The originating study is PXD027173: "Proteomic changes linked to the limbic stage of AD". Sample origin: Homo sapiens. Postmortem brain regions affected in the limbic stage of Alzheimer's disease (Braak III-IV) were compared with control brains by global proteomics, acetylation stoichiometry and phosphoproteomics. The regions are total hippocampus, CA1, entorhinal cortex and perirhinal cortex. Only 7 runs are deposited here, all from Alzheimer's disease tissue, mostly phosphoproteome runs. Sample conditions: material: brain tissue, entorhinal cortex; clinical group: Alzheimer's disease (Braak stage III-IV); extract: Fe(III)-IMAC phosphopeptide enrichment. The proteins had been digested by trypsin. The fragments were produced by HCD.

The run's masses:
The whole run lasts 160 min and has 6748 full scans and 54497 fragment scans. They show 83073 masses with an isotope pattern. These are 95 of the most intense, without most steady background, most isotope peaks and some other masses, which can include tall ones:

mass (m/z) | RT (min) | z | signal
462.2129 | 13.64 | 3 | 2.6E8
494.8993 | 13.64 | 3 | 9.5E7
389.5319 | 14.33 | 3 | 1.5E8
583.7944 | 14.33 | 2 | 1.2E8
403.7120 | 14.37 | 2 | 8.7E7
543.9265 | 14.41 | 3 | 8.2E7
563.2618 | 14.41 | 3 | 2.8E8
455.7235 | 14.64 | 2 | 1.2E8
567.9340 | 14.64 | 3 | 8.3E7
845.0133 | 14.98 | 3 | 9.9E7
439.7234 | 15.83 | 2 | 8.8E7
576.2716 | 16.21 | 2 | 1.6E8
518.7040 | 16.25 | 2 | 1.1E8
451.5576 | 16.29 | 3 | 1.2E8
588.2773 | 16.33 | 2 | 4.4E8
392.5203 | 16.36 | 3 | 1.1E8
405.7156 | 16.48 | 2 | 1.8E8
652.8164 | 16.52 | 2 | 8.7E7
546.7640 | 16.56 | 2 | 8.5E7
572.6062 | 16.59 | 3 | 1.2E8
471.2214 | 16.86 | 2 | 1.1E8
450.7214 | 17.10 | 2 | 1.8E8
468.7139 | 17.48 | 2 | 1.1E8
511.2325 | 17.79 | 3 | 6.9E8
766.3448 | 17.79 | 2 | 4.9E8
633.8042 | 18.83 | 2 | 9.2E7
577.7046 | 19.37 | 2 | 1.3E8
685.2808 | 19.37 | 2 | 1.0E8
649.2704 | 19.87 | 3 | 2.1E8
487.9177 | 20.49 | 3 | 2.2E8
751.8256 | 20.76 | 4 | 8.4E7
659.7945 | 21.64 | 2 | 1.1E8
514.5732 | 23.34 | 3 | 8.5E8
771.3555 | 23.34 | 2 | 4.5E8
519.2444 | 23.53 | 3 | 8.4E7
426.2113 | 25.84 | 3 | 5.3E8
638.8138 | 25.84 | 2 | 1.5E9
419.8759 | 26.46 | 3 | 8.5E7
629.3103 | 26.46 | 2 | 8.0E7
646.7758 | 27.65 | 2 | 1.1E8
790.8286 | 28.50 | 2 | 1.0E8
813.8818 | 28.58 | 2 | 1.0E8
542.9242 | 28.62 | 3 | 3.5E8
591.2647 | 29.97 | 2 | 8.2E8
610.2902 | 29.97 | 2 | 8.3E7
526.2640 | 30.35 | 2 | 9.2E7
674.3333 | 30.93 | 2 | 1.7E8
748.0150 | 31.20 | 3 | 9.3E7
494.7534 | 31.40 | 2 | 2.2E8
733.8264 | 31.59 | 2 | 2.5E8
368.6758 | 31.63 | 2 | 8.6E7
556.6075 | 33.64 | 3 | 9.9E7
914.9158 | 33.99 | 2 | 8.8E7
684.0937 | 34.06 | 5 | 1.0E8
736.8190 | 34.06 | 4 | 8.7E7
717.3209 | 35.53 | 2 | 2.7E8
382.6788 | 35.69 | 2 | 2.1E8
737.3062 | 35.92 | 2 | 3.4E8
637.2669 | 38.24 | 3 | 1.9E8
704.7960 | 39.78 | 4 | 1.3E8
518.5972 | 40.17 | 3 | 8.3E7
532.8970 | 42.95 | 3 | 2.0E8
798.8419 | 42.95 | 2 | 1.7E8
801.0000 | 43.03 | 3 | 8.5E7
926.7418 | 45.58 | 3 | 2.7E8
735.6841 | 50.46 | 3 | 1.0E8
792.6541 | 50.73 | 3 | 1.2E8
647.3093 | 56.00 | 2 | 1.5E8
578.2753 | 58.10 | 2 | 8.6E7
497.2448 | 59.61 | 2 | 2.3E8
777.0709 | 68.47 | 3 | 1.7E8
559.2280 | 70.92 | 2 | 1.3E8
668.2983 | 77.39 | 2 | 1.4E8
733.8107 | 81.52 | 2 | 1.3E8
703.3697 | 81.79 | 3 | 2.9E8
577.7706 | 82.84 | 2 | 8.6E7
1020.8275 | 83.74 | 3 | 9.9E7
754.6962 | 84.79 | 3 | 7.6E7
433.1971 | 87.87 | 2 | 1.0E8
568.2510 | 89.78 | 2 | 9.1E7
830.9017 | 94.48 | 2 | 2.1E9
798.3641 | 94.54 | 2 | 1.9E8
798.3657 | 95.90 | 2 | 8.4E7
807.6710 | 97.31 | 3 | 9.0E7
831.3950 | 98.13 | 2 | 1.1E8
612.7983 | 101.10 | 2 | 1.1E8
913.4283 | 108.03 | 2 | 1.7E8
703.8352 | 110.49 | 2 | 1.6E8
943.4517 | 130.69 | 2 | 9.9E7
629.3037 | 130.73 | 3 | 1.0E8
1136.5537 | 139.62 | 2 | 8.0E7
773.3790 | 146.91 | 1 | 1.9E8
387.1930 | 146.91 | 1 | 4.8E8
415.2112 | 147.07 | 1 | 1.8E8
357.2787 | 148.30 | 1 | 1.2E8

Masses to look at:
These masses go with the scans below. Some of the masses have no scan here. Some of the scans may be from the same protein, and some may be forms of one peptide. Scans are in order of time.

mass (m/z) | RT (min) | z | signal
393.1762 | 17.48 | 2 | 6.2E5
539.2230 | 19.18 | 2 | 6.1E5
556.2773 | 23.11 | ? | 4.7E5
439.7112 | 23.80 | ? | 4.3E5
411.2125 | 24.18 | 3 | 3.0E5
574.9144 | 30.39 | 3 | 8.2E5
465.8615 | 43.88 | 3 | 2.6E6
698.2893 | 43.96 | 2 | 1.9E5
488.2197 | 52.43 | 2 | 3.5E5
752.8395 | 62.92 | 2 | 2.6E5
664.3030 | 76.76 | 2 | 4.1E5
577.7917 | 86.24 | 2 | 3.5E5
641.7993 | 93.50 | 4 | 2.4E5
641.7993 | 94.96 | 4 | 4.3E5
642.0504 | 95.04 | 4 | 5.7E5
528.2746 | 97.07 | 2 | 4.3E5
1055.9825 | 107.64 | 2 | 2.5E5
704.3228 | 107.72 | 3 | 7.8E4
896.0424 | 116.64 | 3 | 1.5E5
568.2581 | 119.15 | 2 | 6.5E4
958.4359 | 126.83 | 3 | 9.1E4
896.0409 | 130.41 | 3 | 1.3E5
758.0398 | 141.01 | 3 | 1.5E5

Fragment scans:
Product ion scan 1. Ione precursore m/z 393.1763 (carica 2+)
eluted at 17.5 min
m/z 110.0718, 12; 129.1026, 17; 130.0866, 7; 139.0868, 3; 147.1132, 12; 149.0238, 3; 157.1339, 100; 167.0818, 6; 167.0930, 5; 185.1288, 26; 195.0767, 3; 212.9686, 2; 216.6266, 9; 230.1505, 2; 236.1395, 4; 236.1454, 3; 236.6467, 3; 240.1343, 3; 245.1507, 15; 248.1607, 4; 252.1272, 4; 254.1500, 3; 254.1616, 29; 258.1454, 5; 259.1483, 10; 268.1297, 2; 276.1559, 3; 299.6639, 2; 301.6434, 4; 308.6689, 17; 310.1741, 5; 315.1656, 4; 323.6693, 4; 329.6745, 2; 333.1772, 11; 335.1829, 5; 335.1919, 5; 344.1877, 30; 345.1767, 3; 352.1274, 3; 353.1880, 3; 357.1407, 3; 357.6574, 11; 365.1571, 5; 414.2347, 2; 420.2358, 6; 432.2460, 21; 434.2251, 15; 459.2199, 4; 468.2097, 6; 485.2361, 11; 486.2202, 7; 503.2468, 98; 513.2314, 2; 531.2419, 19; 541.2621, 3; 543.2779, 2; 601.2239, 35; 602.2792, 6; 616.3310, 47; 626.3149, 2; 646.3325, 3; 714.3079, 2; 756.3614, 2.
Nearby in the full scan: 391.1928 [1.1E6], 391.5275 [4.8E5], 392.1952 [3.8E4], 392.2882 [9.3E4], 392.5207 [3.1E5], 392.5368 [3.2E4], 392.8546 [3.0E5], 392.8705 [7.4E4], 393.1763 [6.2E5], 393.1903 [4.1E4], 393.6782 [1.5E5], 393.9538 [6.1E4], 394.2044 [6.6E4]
What each peak is: [(129.1026, "y1-H2O"), (130.0866, "y1-NH3"), (147.1132, "y1"), (157.1339, "a2"), (185.1288, "b2"), (252.1272, "y5-H3PO4++"), (254.1500, "b3-H3PO4"), (258.1454, "y2-H2O"), (276.1559, "y2"), (308.6689, "y6-H3PO4++"), (315.1656, "y3-H2O"), (333.1772, "y3"), (344.1877, "prec-H3PO4++"), (352.1274, "b3"), (357.6574, "y6++"), (434.2251, "y4"), (503.2468, "y5-H3PO4"), (541.2621, "b6-H3PO4"), (601.2239, "y5"), (616.3310, "y6-H3PO4"), (714.3079, "y6")]
Peptide candidates: {"ALS[Phospho]TGEK": "99%"}

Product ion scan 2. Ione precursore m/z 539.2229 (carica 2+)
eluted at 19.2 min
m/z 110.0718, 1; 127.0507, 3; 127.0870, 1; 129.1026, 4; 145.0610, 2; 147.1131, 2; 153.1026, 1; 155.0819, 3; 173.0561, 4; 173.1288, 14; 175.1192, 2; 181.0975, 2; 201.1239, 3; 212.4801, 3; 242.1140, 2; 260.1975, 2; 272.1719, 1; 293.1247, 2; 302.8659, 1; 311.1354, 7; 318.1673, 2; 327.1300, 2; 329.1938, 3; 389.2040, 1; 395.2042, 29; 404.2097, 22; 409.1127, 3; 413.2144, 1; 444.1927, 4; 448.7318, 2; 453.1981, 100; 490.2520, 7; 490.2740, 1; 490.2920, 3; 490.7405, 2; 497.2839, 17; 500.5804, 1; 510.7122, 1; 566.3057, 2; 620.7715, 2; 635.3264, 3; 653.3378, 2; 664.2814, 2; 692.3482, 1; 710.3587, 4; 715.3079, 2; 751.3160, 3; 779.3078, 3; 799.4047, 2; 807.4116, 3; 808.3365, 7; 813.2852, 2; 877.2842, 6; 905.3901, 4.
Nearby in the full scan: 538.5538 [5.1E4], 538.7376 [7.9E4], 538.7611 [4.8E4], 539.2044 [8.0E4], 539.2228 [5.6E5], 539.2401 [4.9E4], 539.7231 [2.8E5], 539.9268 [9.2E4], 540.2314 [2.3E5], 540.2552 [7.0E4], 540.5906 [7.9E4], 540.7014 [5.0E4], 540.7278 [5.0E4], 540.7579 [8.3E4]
What each peak is: [(127.0870, "int. PG-CO"), (145.0610, "a2"), (155.0819, "int. PG"), (173.0561, "b2"), (175.1192, "y1"), (242.1140, "a3"), (272.1719, "y2"), (327.1300, "b4"), (329.1938, "y3"), (404.2097, "y9-H3PO4++"), (409.1127, "int. PGSS[Phospho]"), (444.1927, "y9-H2O++"), (453.1981, "y9++"), (497.2839, "y5"), (510.7122, "y10++"), (566.3057, "y6-H3PO4"), (653.3378, "y7-H3PO4"), (664.2814, "y6"), (710.3587, "y8-H3PO4"), (751.3160, "y7"), (807.4116, "y9-H3PO4"), (808.3365, "y8"), (905.3901, "y9")]
Peptide candidates: {"GDPGSS[Phospho]PAGPR": "98%"}

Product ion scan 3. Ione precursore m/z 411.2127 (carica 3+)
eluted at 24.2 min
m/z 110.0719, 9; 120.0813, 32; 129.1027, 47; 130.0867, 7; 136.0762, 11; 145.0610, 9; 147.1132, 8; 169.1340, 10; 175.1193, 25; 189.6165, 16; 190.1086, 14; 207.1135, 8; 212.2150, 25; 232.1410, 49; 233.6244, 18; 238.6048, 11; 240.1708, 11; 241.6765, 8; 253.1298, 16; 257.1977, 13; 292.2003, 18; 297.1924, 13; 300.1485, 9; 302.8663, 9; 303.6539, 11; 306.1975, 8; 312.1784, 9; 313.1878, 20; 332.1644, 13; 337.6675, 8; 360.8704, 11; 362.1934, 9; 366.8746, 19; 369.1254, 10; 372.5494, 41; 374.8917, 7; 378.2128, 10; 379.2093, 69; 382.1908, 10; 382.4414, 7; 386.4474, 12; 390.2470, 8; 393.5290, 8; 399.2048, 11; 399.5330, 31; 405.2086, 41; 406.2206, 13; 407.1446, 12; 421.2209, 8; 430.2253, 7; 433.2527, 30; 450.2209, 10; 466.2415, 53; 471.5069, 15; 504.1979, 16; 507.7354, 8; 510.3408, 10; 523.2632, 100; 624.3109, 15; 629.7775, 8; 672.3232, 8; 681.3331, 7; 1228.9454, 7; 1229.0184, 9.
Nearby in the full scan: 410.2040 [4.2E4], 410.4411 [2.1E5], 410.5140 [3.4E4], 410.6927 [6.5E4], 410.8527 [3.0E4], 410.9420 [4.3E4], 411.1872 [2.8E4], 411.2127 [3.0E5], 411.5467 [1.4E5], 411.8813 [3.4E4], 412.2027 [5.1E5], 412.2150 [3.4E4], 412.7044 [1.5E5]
What each peak is: [(120.0813, "imm. F"), (129.1027, "b2++"), (145.0610, "int. GS"), (175.1193, "y1"), (190.1086, "y3++"), (232.1410, "y2"), (233.6244, "y4++"), (240.1708, "b2-NH3"), (253.1298, "y5-H2O++"), (257.1977, "b2"), (303.6539, "y6-H2O++"), (306.1975, "b6-H3PO4++"), (332.1644, "y7-H2O++"), (379.2093, "y3"), (405.2086, "prec-H2O+++"), (466.2415, "y4"), (510.3408, "b5-H3PO4"), (523.2632, "y5"), (624.3109, "y6"), (681.3331, "y7")]
Peptide candidates: {"KKT[Phospho]LGTGSFGR": "99%"}

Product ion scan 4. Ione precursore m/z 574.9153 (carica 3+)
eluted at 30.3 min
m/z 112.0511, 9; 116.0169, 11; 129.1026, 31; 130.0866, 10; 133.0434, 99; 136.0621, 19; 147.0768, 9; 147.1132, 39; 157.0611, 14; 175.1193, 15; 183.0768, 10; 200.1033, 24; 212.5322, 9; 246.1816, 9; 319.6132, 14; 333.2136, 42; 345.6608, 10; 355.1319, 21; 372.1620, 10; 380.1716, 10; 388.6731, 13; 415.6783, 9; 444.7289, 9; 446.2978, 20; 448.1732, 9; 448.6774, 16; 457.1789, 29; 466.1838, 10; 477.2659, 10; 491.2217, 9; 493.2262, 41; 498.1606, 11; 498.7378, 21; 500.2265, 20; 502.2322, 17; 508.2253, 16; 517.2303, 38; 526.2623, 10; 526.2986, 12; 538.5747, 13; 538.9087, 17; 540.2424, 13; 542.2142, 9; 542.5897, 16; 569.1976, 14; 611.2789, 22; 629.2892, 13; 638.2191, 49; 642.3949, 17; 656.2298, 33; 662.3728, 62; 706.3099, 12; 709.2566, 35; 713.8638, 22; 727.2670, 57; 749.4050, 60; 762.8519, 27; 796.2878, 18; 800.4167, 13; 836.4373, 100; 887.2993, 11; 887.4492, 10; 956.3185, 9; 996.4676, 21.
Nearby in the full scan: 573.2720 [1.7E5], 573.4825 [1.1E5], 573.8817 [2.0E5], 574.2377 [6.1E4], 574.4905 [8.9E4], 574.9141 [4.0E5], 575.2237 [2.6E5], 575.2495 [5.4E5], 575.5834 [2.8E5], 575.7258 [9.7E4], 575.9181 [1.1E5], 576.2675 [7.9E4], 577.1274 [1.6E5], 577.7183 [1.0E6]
What each peak is: [(129.1026, "y1-H2O"), (130.0866, "y1-NH3"), (133.0434, "imm. C(cam)"), (147.1132, "y1"), (246.1816, "y2"), (319.6132, "b6-H2O++"), (333.2136, "y3"), (446.2978, "y4"), (498.1606, "b4"), (498.7378, "y9++"), (569.1976, "b5"), (629.2892, "b7-H3PO4"), (638.2191, "b6-H2O"), (656.2298, "b6"), (662.3728, "y6"), (709.2566, "b7-H2O"), (727.2670, "b7"), (749.4050, "y7"), (836.4373, "y8"), (887.2993, "b8"), (956.3185, "b9-H2O"), (996.4676, "y9")]
Peptide candidates: {"KS[Phospho]SDASAC[Carbamidomethyl]SSSEISVK": "70%", "KSS[Phospho]DASAC[Carbamidomethyl]SSSEISVK": "25%"}

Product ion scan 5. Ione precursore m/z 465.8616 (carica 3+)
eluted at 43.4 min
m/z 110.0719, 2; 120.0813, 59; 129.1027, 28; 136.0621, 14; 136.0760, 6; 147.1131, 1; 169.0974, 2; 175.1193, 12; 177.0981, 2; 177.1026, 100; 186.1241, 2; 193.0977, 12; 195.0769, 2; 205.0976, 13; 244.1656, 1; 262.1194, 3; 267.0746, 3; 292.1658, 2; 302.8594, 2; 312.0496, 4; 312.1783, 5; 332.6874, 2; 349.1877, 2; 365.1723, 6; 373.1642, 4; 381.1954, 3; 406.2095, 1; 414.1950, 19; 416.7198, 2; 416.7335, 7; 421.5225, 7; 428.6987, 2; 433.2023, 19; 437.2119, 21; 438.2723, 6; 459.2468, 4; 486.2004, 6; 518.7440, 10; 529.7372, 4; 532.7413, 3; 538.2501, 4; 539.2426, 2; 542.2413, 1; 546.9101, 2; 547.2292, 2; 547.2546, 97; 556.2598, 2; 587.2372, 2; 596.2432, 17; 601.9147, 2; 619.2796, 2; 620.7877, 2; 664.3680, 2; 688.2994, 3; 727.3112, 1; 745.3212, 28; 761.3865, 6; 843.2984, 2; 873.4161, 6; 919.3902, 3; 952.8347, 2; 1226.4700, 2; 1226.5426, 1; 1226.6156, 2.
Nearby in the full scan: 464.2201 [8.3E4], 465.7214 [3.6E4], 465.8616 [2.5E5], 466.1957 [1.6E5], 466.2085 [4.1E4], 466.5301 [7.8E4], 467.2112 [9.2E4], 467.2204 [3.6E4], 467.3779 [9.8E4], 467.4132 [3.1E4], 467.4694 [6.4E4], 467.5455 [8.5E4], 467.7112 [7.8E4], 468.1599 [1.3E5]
What each peak is: [(110.0719, "imm. H"), (120.0813, "imm. F"), (136.0760, "imm. Y"), (175.1193, "y1"), (177.1026, "a2"), (186.1241, "int. KG"), (205.0976, "b2"), (262.1194, "b3"), (292.1658, "int. YK"), (312.1783, "y2"), (349.1877, "int. GYK"), (373.1642, "y6-H3PO4++"), (406.2095, "int. GYKG"), (433.2023, "prec-H3PO4+++"), (437.2119, "y7-H3PO4++"), (459.2468, "y3"), (486.2004, "y7++"), (518.7440, "y8-H3PO4++"), (547.2546, "y9-H3PO4++"), (587.2372, "y9-H2O++"), (596.2432, "y9++"), (619.2796, "y4"), (620.7877, "y10-H3PO4++"), (688.2994, "y5-H3PO4"), (745.3212, "y6-H3PO4"), (843.2984, "y6"), (873.4161, "y7-H3PO4")]
Peptide candidates: {"GFGYKGS[Phospho]C[Carbamidomethyl]FHR": "99%"}

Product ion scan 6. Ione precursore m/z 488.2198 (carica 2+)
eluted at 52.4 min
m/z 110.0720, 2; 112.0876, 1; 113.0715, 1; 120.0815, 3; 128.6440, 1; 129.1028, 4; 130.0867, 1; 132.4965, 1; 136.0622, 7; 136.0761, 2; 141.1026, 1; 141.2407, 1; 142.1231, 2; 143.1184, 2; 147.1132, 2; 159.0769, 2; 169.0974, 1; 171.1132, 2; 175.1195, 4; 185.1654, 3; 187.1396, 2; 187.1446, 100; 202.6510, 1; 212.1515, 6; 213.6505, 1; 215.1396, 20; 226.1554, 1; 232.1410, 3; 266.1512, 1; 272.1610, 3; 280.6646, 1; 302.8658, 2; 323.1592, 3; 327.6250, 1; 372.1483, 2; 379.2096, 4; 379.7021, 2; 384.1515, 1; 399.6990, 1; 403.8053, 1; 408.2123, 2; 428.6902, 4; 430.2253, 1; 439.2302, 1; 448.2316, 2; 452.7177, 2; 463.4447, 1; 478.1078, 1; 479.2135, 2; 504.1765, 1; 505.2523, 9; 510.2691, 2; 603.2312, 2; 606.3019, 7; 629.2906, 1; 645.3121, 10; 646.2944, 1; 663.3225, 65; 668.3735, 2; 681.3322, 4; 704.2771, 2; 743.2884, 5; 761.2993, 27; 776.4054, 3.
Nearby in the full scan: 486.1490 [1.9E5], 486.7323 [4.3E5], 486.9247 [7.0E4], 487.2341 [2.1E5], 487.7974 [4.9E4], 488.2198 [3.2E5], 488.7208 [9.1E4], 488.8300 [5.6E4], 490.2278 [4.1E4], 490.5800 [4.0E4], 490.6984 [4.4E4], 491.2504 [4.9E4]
Compared with scan 3, this peptide measures about 256.19 Da lighter. The peaks in common include that scan's y1, y2 and y3.
What each peak is: [(112.0876, "imm. R-NH3"), (120.0815, "imm. F"), (143.1184, "int. LG-CO"), (159.0769, "int. GT"), (171.1132, "int. LG"), (175.1195, "y1"), (187.1446, "a2"), (215.1396, "b2"), (232.1410, "y2"), (272.1610, "b3"), (372.1483, "y7-H2O++"), (379.2096, "y3"), (428.6902, "y8-H2O++"), (439.2302, "prec-H3PO4++"), (448.2316, "y4-H3PO4"), (479.2135, "prec-H2O++"), (505.2523, "y5-H3PO4"), (603.2312, "y5"), (606.3019, "y6-H3PO4"), (663.3225, "y7-H3PO4"), (704.2771, "y6"), (743.2884, "y7-H2O"), (761.2993, "y7"), (776.4054, "y8-H3PO4")]
Peptide candidates: {"TLGTGS[Phospho]FGR": "99%"}

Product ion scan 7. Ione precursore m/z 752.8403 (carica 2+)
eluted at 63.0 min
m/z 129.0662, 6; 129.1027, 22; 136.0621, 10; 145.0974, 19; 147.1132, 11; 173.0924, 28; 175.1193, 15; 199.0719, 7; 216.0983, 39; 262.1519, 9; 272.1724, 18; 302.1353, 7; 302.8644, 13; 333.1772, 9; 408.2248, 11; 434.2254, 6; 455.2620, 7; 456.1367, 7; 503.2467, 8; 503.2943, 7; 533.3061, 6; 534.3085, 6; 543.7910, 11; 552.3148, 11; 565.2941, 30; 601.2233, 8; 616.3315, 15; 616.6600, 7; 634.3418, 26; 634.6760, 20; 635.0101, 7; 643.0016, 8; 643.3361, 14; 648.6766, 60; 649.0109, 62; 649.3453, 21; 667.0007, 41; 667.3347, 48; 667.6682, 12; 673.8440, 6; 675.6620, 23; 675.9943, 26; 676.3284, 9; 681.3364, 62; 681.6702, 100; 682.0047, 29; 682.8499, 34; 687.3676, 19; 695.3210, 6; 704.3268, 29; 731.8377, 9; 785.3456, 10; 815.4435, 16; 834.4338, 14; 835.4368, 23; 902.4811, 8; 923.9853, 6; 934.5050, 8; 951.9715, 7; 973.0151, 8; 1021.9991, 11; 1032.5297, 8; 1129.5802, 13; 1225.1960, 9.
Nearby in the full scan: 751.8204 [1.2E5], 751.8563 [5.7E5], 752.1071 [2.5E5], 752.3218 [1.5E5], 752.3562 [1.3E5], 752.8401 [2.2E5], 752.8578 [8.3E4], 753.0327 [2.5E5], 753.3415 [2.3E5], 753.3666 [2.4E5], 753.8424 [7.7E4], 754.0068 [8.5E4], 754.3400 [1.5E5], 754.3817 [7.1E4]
Against scan 1, this peptide measures about 719.33 Da heavier. Shared peaks include scan 1's y1, y3, y4 and y5.
What each peak is: [(129.1027, "y1-H2O"), (145.0974, "a2"), (147.1132, "y1"), (173.0924, "b2"), (302.1353, "b3"), (333.1772, "y3"), (434.2254, "y4"), (503.2467, "y5-H3PO4"), (601.2233, "y5"), (616.3315, "y6-H3PO4"), (687.3676, "y7-H3PO4"), (785.3456, "y7")]
Peptide candidates: {"TAEN[Deamidated]FRALS[Phospho]TGEK": "60%", "TAENFRALS[Phospho]TGEK selected as M+1": "25%"}

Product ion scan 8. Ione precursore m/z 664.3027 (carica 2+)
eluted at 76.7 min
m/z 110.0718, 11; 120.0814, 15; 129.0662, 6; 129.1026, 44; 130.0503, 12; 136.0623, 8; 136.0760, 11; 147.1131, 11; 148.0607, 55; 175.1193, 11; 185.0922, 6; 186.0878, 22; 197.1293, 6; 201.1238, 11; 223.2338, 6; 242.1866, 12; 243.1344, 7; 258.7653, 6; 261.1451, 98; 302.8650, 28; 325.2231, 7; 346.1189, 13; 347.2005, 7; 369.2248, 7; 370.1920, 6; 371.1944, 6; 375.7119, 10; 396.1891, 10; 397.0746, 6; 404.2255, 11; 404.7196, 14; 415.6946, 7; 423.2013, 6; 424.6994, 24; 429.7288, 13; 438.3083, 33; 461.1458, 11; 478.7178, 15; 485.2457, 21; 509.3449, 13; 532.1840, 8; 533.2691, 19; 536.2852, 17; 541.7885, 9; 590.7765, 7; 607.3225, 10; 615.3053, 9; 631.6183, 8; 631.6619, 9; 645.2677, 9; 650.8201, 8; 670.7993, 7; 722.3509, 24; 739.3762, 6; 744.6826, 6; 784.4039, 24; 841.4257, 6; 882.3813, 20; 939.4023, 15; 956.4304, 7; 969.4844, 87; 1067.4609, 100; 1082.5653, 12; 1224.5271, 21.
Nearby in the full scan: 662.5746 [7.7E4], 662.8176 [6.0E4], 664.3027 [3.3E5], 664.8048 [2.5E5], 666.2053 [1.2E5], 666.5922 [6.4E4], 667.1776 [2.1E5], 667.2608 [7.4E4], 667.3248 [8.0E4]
What each peak is: [(130.0503, "y1-H2O"), (148.0607, "y1"), (186.0878, "int. GQ"), (242.1866, "b2"), (243.1344, "y2-H2O"), (261.1451, "y2"), (325.2231, "b3-H3PO4"), (346.1189, "int. C[Carbamidomethyl]GQ"), (371.1944, "y3-H2O"), (423.2013, "b3"), (438.3083, "b4-H3PO4"), (461.1458, "int. DC[Carbamidomethyl]GQ"), (485.2457, "b9-H3PO4++"), (509.3449, "b5-H3PO4"), (536.2852, "b4"), (541.7885, "b10-H3PO4++"), (590.7765, "b10++"), (607.3225, "b5"), (722.3509, "b6"), (784.4039, "b7-H3PO4"), (841.4257, "b8-H3PO4"), (882.3813, "b7"), (939.4023, "b8"), (969.4844, "b9-H3PO4"), (1067.4609, "b9"), (1082.5653, "b10-H3PO4")]
Peptide candidates: {"KIT[Phospho]IADC[Carbamidomethyl]GQLE": "99%"}

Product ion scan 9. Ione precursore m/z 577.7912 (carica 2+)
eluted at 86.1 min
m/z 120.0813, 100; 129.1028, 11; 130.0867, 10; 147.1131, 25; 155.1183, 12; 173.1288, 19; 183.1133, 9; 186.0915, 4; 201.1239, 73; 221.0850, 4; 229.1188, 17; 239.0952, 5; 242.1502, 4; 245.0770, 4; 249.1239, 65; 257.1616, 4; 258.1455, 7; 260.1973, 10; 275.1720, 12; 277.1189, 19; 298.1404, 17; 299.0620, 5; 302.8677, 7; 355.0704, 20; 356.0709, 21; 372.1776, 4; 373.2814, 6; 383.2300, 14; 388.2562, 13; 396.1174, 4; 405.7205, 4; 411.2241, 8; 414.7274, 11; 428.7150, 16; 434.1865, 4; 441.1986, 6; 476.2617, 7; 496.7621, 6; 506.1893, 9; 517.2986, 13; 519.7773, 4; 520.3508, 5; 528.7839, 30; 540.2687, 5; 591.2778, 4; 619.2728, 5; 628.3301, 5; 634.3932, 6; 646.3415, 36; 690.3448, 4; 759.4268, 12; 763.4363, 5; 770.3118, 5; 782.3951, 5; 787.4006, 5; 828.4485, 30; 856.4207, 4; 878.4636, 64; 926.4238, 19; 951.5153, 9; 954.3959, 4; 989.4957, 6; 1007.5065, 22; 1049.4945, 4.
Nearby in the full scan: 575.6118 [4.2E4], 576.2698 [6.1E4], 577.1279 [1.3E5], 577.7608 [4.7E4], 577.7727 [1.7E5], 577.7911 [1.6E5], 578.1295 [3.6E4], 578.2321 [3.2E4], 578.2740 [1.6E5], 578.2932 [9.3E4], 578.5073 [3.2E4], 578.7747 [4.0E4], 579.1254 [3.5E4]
What each peak is: [(120.0813, "imm. F"), (129.1028, "y1-H2O"), (130.0867, "y1-NH3"), (147.1131, "y1"), (249.1239, "a2"), (260.1973, "y2"), (277.1189, "b2"), (373.2814, "y3"), (506.1893, "int. DENF"), (520.3508, "y4"), (634.3932, "y5"), (763.4363, "y6"), (878.4636, "y7"), (989.4957, "y8-H2O"), (1007.5065, "y8")]
Peptide candidates: {"FEDENFILK": "99%"}

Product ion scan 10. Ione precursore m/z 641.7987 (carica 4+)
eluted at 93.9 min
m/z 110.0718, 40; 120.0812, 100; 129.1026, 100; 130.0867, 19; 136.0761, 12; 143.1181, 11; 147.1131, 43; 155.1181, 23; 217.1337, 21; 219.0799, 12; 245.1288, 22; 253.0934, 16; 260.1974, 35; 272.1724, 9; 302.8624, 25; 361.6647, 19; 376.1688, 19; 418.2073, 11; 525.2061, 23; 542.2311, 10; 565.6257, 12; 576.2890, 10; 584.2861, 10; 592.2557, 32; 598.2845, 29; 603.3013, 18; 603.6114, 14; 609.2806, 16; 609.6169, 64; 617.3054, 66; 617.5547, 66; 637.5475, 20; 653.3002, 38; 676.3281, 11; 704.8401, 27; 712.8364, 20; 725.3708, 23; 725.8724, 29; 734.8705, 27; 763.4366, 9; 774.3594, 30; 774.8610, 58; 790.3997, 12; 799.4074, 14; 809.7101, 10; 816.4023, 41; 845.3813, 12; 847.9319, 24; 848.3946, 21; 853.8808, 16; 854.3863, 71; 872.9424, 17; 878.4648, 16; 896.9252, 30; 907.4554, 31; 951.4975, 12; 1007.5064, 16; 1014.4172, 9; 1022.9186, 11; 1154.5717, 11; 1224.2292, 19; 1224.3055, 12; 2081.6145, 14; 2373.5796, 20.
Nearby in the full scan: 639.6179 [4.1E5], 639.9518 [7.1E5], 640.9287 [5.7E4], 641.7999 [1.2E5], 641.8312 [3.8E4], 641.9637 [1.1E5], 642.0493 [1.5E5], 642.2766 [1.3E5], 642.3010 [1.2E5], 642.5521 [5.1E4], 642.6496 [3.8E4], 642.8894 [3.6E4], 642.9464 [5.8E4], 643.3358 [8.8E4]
Relative to scan 9, the neutral mass is about 1409.60 Da heavier. Shared peaks include scan 9's y1, y2, y6, y7 and y8.
What each peak is: [(110.0718, "imm. H"), (120.0812, "imm. F"), (129.1026, "y1-H2O"), (130.0867, "y1-NH3"), (136.0761, "imm. Y"), (147.1131, "y1"), (253.0934, "b2"), (260.1974, "y2"), (361.6647, "b8-H3PO4++"), (418.2073, "b9-H3PO4++"), (617.3054, "prec-H3PO4++++"), (617.5547, "prec-H3PO4++++ iso1"), (637.5475, "prec-NH3++++"), (725.8724, "y12-H2O++"), (734.8705, "y12++"), (763.4366, "y6"), (809.7101, "y21+++"), (816.4023, "y13++"), (872.9424, "y14++"), (878.4648, "y7"), (907.4554, "y15-H2O++"), (1007.5064, "y8"), (1022.9186, "b18++"), (1154.5717, "y9")]
Peptide candidates: {"HN[Deamidated]GT[Phospho]GGKSIYGEKFEDENFILK": "90%"}

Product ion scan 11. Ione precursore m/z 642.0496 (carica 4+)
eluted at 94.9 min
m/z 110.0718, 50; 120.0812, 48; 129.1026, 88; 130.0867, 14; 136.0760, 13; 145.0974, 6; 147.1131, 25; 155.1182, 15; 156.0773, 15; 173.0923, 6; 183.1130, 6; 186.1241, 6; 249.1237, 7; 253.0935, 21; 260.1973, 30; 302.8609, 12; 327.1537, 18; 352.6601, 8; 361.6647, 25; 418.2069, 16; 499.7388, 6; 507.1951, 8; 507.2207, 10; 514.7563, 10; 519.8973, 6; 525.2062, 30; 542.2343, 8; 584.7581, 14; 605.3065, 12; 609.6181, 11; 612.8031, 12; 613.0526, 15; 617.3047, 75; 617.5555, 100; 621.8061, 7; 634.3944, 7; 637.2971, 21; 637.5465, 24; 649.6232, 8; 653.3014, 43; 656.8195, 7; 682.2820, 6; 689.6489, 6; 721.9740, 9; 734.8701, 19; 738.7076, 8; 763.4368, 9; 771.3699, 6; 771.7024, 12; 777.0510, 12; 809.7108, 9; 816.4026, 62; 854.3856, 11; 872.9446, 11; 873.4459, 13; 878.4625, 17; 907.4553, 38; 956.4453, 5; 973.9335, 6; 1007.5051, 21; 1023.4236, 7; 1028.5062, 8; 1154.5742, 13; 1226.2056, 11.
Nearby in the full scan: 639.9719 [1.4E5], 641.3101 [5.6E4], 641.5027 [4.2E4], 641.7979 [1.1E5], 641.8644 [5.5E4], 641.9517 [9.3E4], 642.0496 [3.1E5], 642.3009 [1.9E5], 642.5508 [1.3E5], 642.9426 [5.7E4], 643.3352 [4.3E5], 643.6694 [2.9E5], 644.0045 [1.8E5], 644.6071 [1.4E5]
What each peak is: [(110.0718, "imm. H"), (120.0812, "imm. F"), (129.1026, "y1-H2O"), (130.0867, "y1-NH3"), (136.0760, "imm. Y"), (147.1131, "y1"), (186.1241, "int. GK"), (253.0935, "b2"), (260.1973, "y2"), (327.1537, "b7++"), (361.6647, "b8-H3PO4++"), (418.2069, "b9-H3PO4++"), (499.7388, "b10-H3PO4++"), (507.1951, "b6-H2O"), (519.8973, "b14+++"), (525.2062, "b6"), (617.3047, "prec-H3PO4++++"), (617.5555, "prec-H3PO4++++ iso1"), (634.3944, "y5"), (637.2971, "prec-H2O++++"), (637.5465, "prec-NH3++++"), (653.3014, "b7"), (656.8195, "b13-H3PO4++"), (682.2820, "b18+++"), (734.8701, "y12++"), (763.4368, "y6"), (771.3699, "y20+++"), (771.7024, "y20+++ iso1"), (809.7108, "y21+++"), (816.4026, "y13++"), (872.9446, "y14++"), (873.4459, "y14++ iso1"), (878.4625, "y7"), (907.4553, "y15-H3PO4++"), (956.4453, "y15++"), (973.9335, "b18-H3PO4++"), (1007.5051, "y8"), (1154.5742, "y9")]
Peptide candidates: {"HN[Deamidated]GTGGKS[Phospho]IYGEKFEDENFILK selected as M+1": "90%"}

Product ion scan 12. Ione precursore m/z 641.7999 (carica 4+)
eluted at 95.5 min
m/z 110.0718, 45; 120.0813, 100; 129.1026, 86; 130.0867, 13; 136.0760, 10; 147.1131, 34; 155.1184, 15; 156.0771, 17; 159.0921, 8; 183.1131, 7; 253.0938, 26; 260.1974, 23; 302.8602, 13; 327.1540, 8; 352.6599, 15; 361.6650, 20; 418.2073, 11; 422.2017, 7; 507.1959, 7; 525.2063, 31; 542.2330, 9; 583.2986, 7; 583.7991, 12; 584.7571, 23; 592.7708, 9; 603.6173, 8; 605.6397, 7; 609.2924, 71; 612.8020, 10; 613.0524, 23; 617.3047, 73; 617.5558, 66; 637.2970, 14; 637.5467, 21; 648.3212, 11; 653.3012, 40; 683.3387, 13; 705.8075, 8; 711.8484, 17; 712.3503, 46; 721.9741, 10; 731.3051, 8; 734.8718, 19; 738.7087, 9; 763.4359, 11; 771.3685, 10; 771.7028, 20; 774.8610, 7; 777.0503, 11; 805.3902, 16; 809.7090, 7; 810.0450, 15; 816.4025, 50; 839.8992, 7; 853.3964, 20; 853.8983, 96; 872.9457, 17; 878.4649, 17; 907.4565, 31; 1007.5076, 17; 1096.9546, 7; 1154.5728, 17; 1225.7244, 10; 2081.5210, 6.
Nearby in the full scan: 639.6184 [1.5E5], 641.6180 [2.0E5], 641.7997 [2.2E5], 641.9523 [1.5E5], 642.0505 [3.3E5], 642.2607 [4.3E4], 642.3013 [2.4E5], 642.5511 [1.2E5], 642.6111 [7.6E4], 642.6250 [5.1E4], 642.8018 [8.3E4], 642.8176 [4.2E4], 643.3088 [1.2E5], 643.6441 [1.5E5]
The same precursor as scan 10, but 2 min later. A modification may sit on another residue here, which would move the fragments between the two sites. The peaks in common include scan 10's y6, y7, y8, y9, y12++, y13++, y14++ and y21+++.
What each peak is: [(110.0718, "imm. H"), (120.0813, "imm. F"), (129.1026, "y1-H2O"), (130.0867, "y1-NH3"), (136.0760, "imm. Y"), (147.1131, "y1"), (253.0938, "b2"), (260.1974, "y2"), (327.1540, "b7++"), (361.6650, "b8-H3PO4++"), (418.2073, "b9-H3PO4++"), (507.1959, "b6-H2O"), (525.2063, "b6"), (592.7708, "b12-H3PO4++"), (617.3047, "prec-H3PO4++++"), (617.5558, "prec-H3PO4++++ iso1"), (637.2970, "prec-H2O++++"), (637.5467, "prec-NH3++++"), (653.3012, "b7"), (705.8075, "b13++"), (731.3051, "b19+++"), (734.8718, "y12++"), (763.4359, "y6"), (771.3685, "y20+++"), (771.7028, "y20+++ iso1"), (809.7090, "y21+++"), (810.0450, "y21+++ iso1"), (816.4025, "y13++"), (872.9457, "y14++"), (878.4649, "y7"), (907.4565, "y15-H3PO4++"), (1007.5076, "y8"), (1154.5728, "y9")]
Peptide candidates: {"HN[Deamidated]GTGGKS[Phospho]IYGEKFEDENFILK": "90%"}

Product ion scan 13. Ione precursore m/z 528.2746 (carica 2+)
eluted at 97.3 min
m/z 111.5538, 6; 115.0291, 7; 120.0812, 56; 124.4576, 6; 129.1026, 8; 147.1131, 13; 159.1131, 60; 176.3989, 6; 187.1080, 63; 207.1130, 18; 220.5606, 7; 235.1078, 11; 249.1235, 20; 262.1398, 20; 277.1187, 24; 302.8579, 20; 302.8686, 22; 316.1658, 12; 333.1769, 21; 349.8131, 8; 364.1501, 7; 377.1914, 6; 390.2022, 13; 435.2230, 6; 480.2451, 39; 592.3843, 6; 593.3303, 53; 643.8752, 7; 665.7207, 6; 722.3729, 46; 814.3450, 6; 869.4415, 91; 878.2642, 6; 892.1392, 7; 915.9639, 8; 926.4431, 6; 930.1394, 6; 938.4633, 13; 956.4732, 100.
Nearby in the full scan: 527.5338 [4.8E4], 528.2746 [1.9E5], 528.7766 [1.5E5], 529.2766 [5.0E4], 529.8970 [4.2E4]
What each peak is: [(120.0812, "imm. F"), (129.1026, "y1-H2O"), (147.1131, "y1"), (159.1131, "a2"), (187.1080, "b2"), (207.1130, "int. SF-CO"), (235.1078, "int. SF"), (249.1235, "int. FE-CO"), (262.1398, "y2"), (277.1187, "int. FE"), (316.1658, "b3-H2O"), (333.1769, "y3"), (364.1501, "int. SFE"), (390.2022, "int. FEL"), (435.2230, "y7++"), (480.2451, "y4"), (593.3303, "y5"), (722.3729, "y6"), (869.4415, "y7"), (938.4633, "y8-H2O"), (956.4732, "y8")]
Peptide candidates: {"VSFELFADK": "99%"}

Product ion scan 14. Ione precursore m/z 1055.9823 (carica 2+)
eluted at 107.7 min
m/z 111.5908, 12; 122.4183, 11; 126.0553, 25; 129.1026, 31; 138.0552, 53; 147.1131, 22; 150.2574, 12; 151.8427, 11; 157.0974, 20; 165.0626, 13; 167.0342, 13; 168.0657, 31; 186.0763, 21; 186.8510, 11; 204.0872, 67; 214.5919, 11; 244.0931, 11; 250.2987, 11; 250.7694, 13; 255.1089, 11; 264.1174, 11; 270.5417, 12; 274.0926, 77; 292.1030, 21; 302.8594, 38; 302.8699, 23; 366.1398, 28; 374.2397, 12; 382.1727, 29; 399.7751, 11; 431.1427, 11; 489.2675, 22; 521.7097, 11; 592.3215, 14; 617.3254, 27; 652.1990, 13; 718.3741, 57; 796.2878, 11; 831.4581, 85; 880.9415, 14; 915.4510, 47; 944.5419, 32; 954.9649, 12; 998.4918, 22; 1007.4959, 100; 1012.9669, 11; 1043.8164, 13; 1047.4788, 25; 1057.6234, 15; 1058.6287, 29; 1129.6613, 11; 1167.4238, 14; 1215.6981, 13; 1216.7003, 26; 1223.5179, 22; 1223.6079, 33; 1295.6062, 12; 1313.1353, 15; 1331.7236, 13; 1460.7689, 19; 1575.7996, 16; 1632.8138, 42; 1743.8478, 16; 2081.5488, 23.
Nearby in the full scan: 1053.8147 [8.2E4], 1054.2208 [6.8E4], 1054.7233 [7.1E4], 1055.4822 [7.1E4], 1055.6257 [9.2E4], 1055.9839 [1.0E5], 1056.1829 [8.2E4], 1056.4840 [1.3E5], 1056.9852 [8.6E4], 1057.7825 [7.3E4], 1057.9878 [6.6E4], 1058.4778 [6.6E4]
What each peak is: [(129.1026, "y1-H2O"), (147.1131, "y1"), (374.2397, "y3"), (382.1727, "b4-H3PO4"), (489.2675, "y4"), (617.3254, "y5"), (652.1990, "b6"), (718.3741, "y6"), (831.4581, "y7"), (915.4510, "y17-NH3++"), (944.5419, "y8"), (1047.4788, "prec-NH3++"), (1057.6234, "y9"), (1167.4238, "b11"), (1215.6981, "y11"), (1295.6062, "b13-H3PO4")]
Peptide candidates: {"S[Phospho]PSQGDEDSALILTQDNLK": "90%", "SPS[Phospho]QGDEDSALILTQDNLK": "10%"}

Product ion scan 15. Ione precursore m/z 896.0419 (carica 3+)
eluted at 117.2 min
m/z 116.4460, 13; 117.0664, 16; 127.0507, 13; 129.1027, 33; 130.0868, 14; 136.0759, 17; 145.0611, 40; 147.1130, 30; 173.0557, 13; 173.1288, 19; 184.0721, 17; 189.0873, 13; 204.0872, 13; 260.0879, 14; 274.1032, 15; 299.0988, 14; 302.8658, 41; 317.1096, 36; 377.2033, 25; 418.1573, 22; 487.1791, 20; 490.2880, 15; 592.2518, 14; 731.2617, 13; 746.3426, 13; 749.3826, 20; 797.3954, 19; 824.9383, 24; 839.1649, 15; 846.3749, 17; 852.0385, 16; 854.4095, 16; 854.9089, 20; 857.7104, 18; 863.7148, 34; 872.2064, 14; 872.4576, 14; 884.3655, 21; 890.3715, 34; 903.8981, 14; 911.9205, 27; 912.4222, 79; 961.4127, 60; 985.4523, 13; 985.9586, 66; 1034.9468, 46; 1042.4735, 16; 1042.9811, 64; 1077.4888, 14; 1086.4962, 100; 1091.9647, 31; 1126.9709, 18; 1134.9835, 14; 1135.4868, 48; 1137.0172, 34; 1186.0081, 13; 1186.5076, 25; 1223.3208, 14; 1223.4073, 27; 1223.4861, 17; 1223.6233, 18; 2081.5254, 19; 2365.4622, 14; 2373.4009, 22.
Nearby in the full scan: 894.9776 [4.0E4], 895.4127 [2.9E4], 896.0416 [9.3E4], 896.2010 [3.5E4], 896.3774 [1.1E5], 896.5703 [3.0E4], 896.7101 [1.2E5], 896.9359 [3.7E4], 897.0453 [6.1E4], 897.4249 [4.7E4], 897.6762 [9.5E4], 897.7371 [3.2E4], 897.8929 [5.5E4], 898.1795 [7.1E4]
What each peak is: [(117.0664, "a2"), (127.0507, "b2-H2O"), (129.1027, "y1-H2O"), (130.0868, "y1-NH3"), (136.0759, "imm. Y"), (145.0611, "b2"), (147.1130, "y1"), (184.0721, "b3-H2O"), (260.0879, "int. SGD"), (274.1032, "int. GDT"), (299.0988, "b4-H2O"), (317.1096, "b4"), (377.2033, "y3"), (418.1573, "b5"), (487.1791, "b6-H2O"), (490.2880, "y4"), (854.4095, "y14-H3PO4++"), (854.9089, "y14-H3PO4++ iso1"), (890.3715, "prec-NH3+++"), (911.9205, "y15-H3PO4++"), (985.4523, "y16-H3PO4++"), (1042.4735, "y17-H3PO4++"), (1134.9835, "y18++")]
Peptide candidates: {"GSGDTSNFDDYEEEDIRVS[Phospho]ITEK": "90%"}

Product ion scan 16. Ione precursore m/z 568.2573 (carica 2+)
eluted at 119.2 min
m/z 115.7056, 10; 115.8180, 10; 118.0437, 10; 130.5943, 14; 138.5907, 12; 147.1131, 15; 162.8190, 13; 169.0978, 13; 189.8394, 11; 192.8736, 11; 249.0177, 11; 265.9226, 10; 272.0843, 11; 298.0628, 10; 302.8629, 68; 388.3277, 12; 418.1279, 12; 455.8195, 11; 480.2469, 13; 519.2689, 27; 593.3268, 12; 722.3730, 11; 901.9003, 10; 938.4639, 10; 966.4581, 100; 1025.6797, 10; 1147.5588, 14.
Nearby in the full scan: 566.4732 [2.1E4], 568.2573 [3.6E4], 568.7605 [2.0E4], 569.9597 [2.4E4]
Compared with scan 13, the neutral mass is about 79.97 Da heavier. Recurring here: scan 13's y1, y4, y5 and y6.
What each peak is: [(147.1131, "y1"), (169.0978, "b2-H3PO4"), (480.2469, "y4"), (519.2689, "prec-H3PO4++"), (593.3268, "y5"), (722.3730, "y6"), (938.4639, "y8-H3PO4")]
Peptide candidates: {"VS[Phospho]FELFADK": "98%"}

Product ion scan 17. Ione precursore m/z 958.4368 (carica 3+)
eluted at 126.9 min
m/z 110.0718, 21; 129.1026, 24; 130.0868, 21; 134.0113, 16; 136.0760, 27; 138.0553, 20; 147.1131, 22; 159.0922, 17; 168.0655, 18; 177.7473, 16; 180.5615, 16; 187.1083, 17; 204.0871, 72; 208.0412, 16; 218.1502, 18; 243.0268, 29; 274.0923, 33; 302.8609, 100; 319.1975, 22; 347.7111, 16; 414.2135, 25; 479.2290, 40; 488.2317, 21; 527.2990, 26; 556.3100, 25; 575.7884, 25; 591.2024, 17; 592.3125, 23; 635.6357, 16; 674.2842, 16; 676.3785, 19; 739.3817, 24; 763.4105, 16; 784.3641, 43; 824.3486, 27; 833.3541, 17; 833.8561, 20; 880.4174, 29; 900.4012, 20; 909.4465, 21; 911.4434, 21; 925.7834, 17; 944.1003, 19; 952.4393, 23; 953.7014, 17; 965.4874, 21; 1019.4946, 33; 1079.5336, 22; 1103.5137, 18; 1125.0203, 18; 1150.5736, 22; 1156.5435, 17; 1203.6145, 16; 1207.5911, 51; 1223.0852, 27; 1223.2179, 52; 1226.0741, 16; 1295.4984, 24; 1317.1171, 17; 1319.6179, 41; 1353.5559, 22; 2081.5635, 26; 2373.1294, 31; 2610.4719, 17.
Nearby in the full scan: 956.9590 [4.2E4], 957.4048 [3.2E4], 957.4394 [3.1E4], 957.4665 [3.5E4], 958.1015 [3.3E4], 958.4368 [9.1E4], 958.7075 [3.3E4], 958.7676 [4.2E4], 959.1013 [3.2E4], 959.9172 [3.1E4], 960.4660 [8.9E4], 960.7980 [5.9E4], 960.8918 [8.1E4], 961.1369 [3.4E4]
What each peak is: [(110.0718, "imm. H"), (129.1026, "y1-H2O"), (130.0868, "y1-NH3"), (147.1131, "y1"), (218.1502, "y2"), (319.1975, "y3"), (479.2290, "y4"), (575.7884, "b12++"), (592.3125, "y5"), (676.3785, "b7"), (739.3817, "y6"), (763.4105, "b8"), (784.3641, "y14-H3PO4++"), (824.3486, "y14-H2O++"), (833.3541, "y14++"), (833.8561, "y14++ iso1"), (965.4874, "b10"), (1079.5336, "b11"), (1150.5736, "b12"), (1207.5911, "b13")]
Peptide candidates: {"HTGPGILSMANAGPNT[Phospho]N[Deamidated]GSQFFIC[Carbamidomethyl]TAK selected as M+1": "65%", "HTGPGILSMANAGPN[Deamidated]T[Phospho]NGSQFFIC[Carbamidomethyl]TAK selected as M+1": "10%", "HTGPGILSMANAGPNT[Phospho]NGSQ[Deamidated]FFIC[Carbamidomethyl]TAK selected as M+1": "5%"}

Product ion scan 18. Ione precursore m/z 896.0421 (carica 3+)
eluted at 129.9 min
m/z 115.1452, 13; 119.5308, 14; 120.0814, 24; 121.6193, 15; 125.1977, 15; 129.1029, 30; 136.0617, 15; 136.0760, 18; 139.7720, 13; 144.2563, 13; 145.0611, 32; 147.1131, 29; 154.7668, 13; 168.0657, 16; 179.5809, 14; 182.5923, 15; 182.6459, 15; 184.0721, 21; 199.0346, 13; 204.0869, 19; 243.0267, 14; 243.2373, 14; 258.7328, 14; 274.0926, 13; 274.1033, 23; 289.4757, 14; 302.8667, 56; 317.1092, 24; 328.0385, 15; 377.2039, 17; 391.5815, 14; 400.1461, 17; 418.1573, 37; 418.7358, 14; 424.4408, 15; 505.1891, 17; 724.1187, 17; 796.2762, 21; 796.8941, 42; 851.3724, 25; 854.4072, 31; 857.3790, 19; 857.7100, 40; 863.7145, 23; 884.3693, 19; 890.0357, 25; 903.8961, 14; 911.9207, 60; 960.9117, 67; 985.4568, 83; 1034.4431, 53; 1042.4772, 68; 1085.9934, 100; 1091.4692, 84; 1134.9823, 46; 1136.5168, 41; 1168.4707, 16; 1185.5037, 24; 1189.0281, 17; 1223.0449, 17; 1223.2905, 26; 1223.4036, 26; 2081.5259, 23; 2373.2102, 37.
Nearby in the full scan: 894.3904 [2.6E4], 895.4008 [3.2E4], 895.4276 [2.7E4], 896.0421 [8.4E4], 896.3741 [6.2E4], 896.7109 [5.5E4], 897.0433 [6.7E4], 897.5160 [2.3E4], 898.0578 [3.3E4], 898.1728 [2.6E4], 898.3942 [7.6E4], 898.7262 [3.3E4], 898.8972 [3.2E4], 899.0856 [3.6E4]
The same precursor as scan 15, but 13 min later. The peaks in common include that scan's b2, b4, b5, y1, y3 and y18++.
What each peak is: [(120.0814, "imm. F"), (129.1029, "y1-H2O"), (136.0760, "imm. Y"), (145.0611, "b2"), (147.1131, "y1"), (184.0721, "b3-H2O"), (274.1033, "int. GDT"), (317.1092, "b4"), (377.2039, "y3"), (400.1461, "b5-H2O"), (418.1573, "b5"), (505.1891, "b6"), (796.8941, "y13-H3PO4++"), (854.4072, "y14-H3PO4++"), (890.0357, "prec-H2O+++"), (911.9207, "y15-H3PO4++"), (960.9117, "y15++"), (985.4568, "y16-H3PO4++"), (1034.4431, "y16++"), (1042.4772, "y17-H3PO4++"), (1085.9934, "y18-H3PO4++"), (1091.4692, "y17++"), (1134.9823, "y18++"), (1136.5168, "y19-H3PO4++"), (1185.5037, "y19++")]
Peptide candidates: {"GSGDTSNFDDYEEEDIRVS[Phospho]ITEK": "90%"}

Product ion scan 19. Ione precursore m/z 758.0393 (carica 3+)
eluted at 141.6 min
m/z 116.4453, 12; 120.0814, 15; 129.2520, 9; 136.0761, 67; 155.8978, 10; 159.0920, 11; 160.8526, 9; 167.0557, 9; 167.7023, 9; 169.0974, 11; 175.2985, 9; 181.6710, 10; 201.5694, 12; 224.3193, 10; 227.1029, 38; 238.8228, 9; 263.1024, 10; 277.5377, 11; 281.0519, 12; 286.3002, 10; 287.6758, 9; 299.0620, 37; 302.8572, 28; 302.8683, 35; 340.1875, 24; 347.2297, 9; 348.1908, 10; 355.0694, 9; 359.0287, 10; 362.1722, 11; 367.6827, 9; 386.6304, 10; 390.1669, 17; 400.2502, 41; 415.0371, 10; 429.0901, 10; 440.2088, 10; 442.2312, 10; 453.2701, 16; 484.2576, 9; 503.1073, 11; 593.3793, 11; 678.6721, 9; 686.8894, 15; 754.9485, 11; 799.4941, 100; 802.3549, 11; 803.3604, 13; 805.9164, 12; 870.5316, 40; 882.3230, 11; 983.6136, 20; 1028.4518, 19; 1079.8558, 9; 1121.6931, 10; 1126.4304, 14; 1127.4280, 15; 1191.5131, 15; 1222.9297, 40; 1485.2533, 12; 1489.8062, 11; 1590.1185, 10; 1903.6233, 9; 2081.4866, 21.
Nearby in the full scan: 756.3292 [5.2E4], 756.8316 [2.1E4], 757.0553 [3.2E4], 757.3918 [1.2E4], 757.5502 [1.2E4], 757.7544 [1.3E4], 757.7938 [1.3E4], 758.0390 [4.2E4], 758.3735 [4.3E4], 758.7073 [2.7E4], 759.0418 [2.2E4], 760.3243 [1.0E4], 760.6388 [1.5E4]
What each peak is: [(136.0761, "imm. Y"), (159.0920, "imm. W"), (340.1875, "int. PEI"), (347.2297, "y3"), (348.1908, "int. YLA"), (390.1669, "int. PEY"), (400.2502, "y7++"), (453.2701, "int. PEII"), (484.2576, "b4-H3PO4"), (686.8894, "y12++"), (799.4941, "y7"), (802.3549, "b7-H3PO4"), (870.5316, "y8"), (882.3230, "b7-H2O"), (983.6136, "y9"), (1028.4518, "b9-H3PO4"), (1126.4304, "b9"), (1127.4280, "b9 iso1"), (1191.5131, "b10-H3PO4")]
Peptide candidates: {"T[Phospho]WTLC[Carbamidomethyl]GTPEYLAPEIILSK": "70%", "TWTLC[Carbamidomethyl]GT[Phospho]PEYLAPEIILSK": "10%", "TWT[Phospho]LC[Carbamidomethyl]GTPEYLAPEIILSK": "10%"}

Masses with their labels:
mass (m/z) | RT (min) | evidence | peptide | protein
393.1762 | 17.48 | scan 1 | ALS[Phospho]TGEK | PPIA (or a close relative)
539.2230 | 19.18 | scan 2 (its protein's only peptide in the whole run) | GDPGSS[Phospho]PAGPR | CALCOCO1 (rests on one peptide)
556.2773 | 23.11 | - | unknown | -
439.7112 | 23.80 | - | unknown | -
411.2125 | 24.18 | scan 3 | KKT[Phospho]LGTGSFGR | PRKACB
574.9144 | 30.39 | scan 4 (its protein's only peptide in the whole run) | KS[Phospho]SDASAC[Carbamidomethyl]SSSEISVK (site uncertain) | PRKACB (rests on one peptide)
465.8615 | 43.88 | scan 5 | GFGYKGS[Phospho]C[Carbamidomethyl]FHR | PPIA
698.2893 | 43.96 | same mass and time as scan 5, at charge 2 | GFGYKGS[Phospho]C[Carbamidomethyl]FHR | PPIA
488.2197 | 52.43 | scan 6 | TLGTGS[Phospho]FGR | PRKACB (or a close relative)
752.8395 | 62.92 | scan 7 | TAEN[Deamidated]FRALS[Phospho]TGEK (uncertain) | PPIA (or a close relative)
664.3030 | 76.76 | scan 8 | KIT[Phospho]IADC[Carbamidomethyl]GQLE | PPIA
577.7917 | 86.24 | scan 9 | FEDENFILK | PPIA
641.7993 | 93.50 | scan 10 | HN[Deamidated]GT[Phospho]GGKSIYGEKFEDENFILK | PPIA
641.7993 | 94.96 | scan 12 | HN[Deamidated]GTGGKS[Phospho]IYGEKFEDENFILK | PPIA
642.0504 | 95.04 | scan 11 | HN[Deamidated]GTGGKS[Phospho]IYGEKFEDENFILK selected as M+1 | PPIA
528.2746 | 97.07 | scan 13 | VSFELFADK | PPIA
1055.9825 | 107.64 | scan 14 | S[Phospho]PSQGDEDSALILTQDNLK (site uncertain) | MTMR7
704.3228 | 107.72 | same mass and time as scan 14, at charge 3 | S[Phospho]PSQGDEDSALILTQDNLK (site uncertain) | MTMR7
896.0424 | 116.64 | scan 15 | GSGDTSNFDDYEEEDIRVS[Phospho]ITEK | PRKACB
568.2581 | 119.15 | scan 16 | VS[Phospho]FELFADK | PPIA
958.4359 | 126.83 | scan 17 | HTGPGILSMANAGPNT[Phospho]N[Deamidated]GSQFFIC[Carbamidomethyl]TAK selected as M+1 (uncertain) | PPIA
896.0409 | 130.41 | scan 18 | GSGDTSNFDDYEEEDIRVS[Phospho]ITEK | PRKACB
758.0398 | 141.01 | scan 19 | T[Phospho]WTLC[Carbamidomethyl]GTPEYLAPEIILSK (site uncertain) | PRKACB (or a close relative)

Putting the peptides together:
- Scans 1, 5, 7, 8, 9, 10, 11, 12, 13, 16 and 17: 8 peptides of Peptidyl-prolyl cis-trans isomerase A (PPIA, P62937). These scans cover residues 20-28, 32-55, 70-118 and 155-165 of its 165 residues. 2 of the peptides could also come from a close relative.
- Scans 3, 6, 15, 18 and 19: 4 peptides of cAMP-dependent protein kinase catalytic subunit beta (PRKACB, P22694). These scans cover residues 47-57, 196-214 and 321-343 of its 351 residues. 2 of the peptides could also come from a close relative.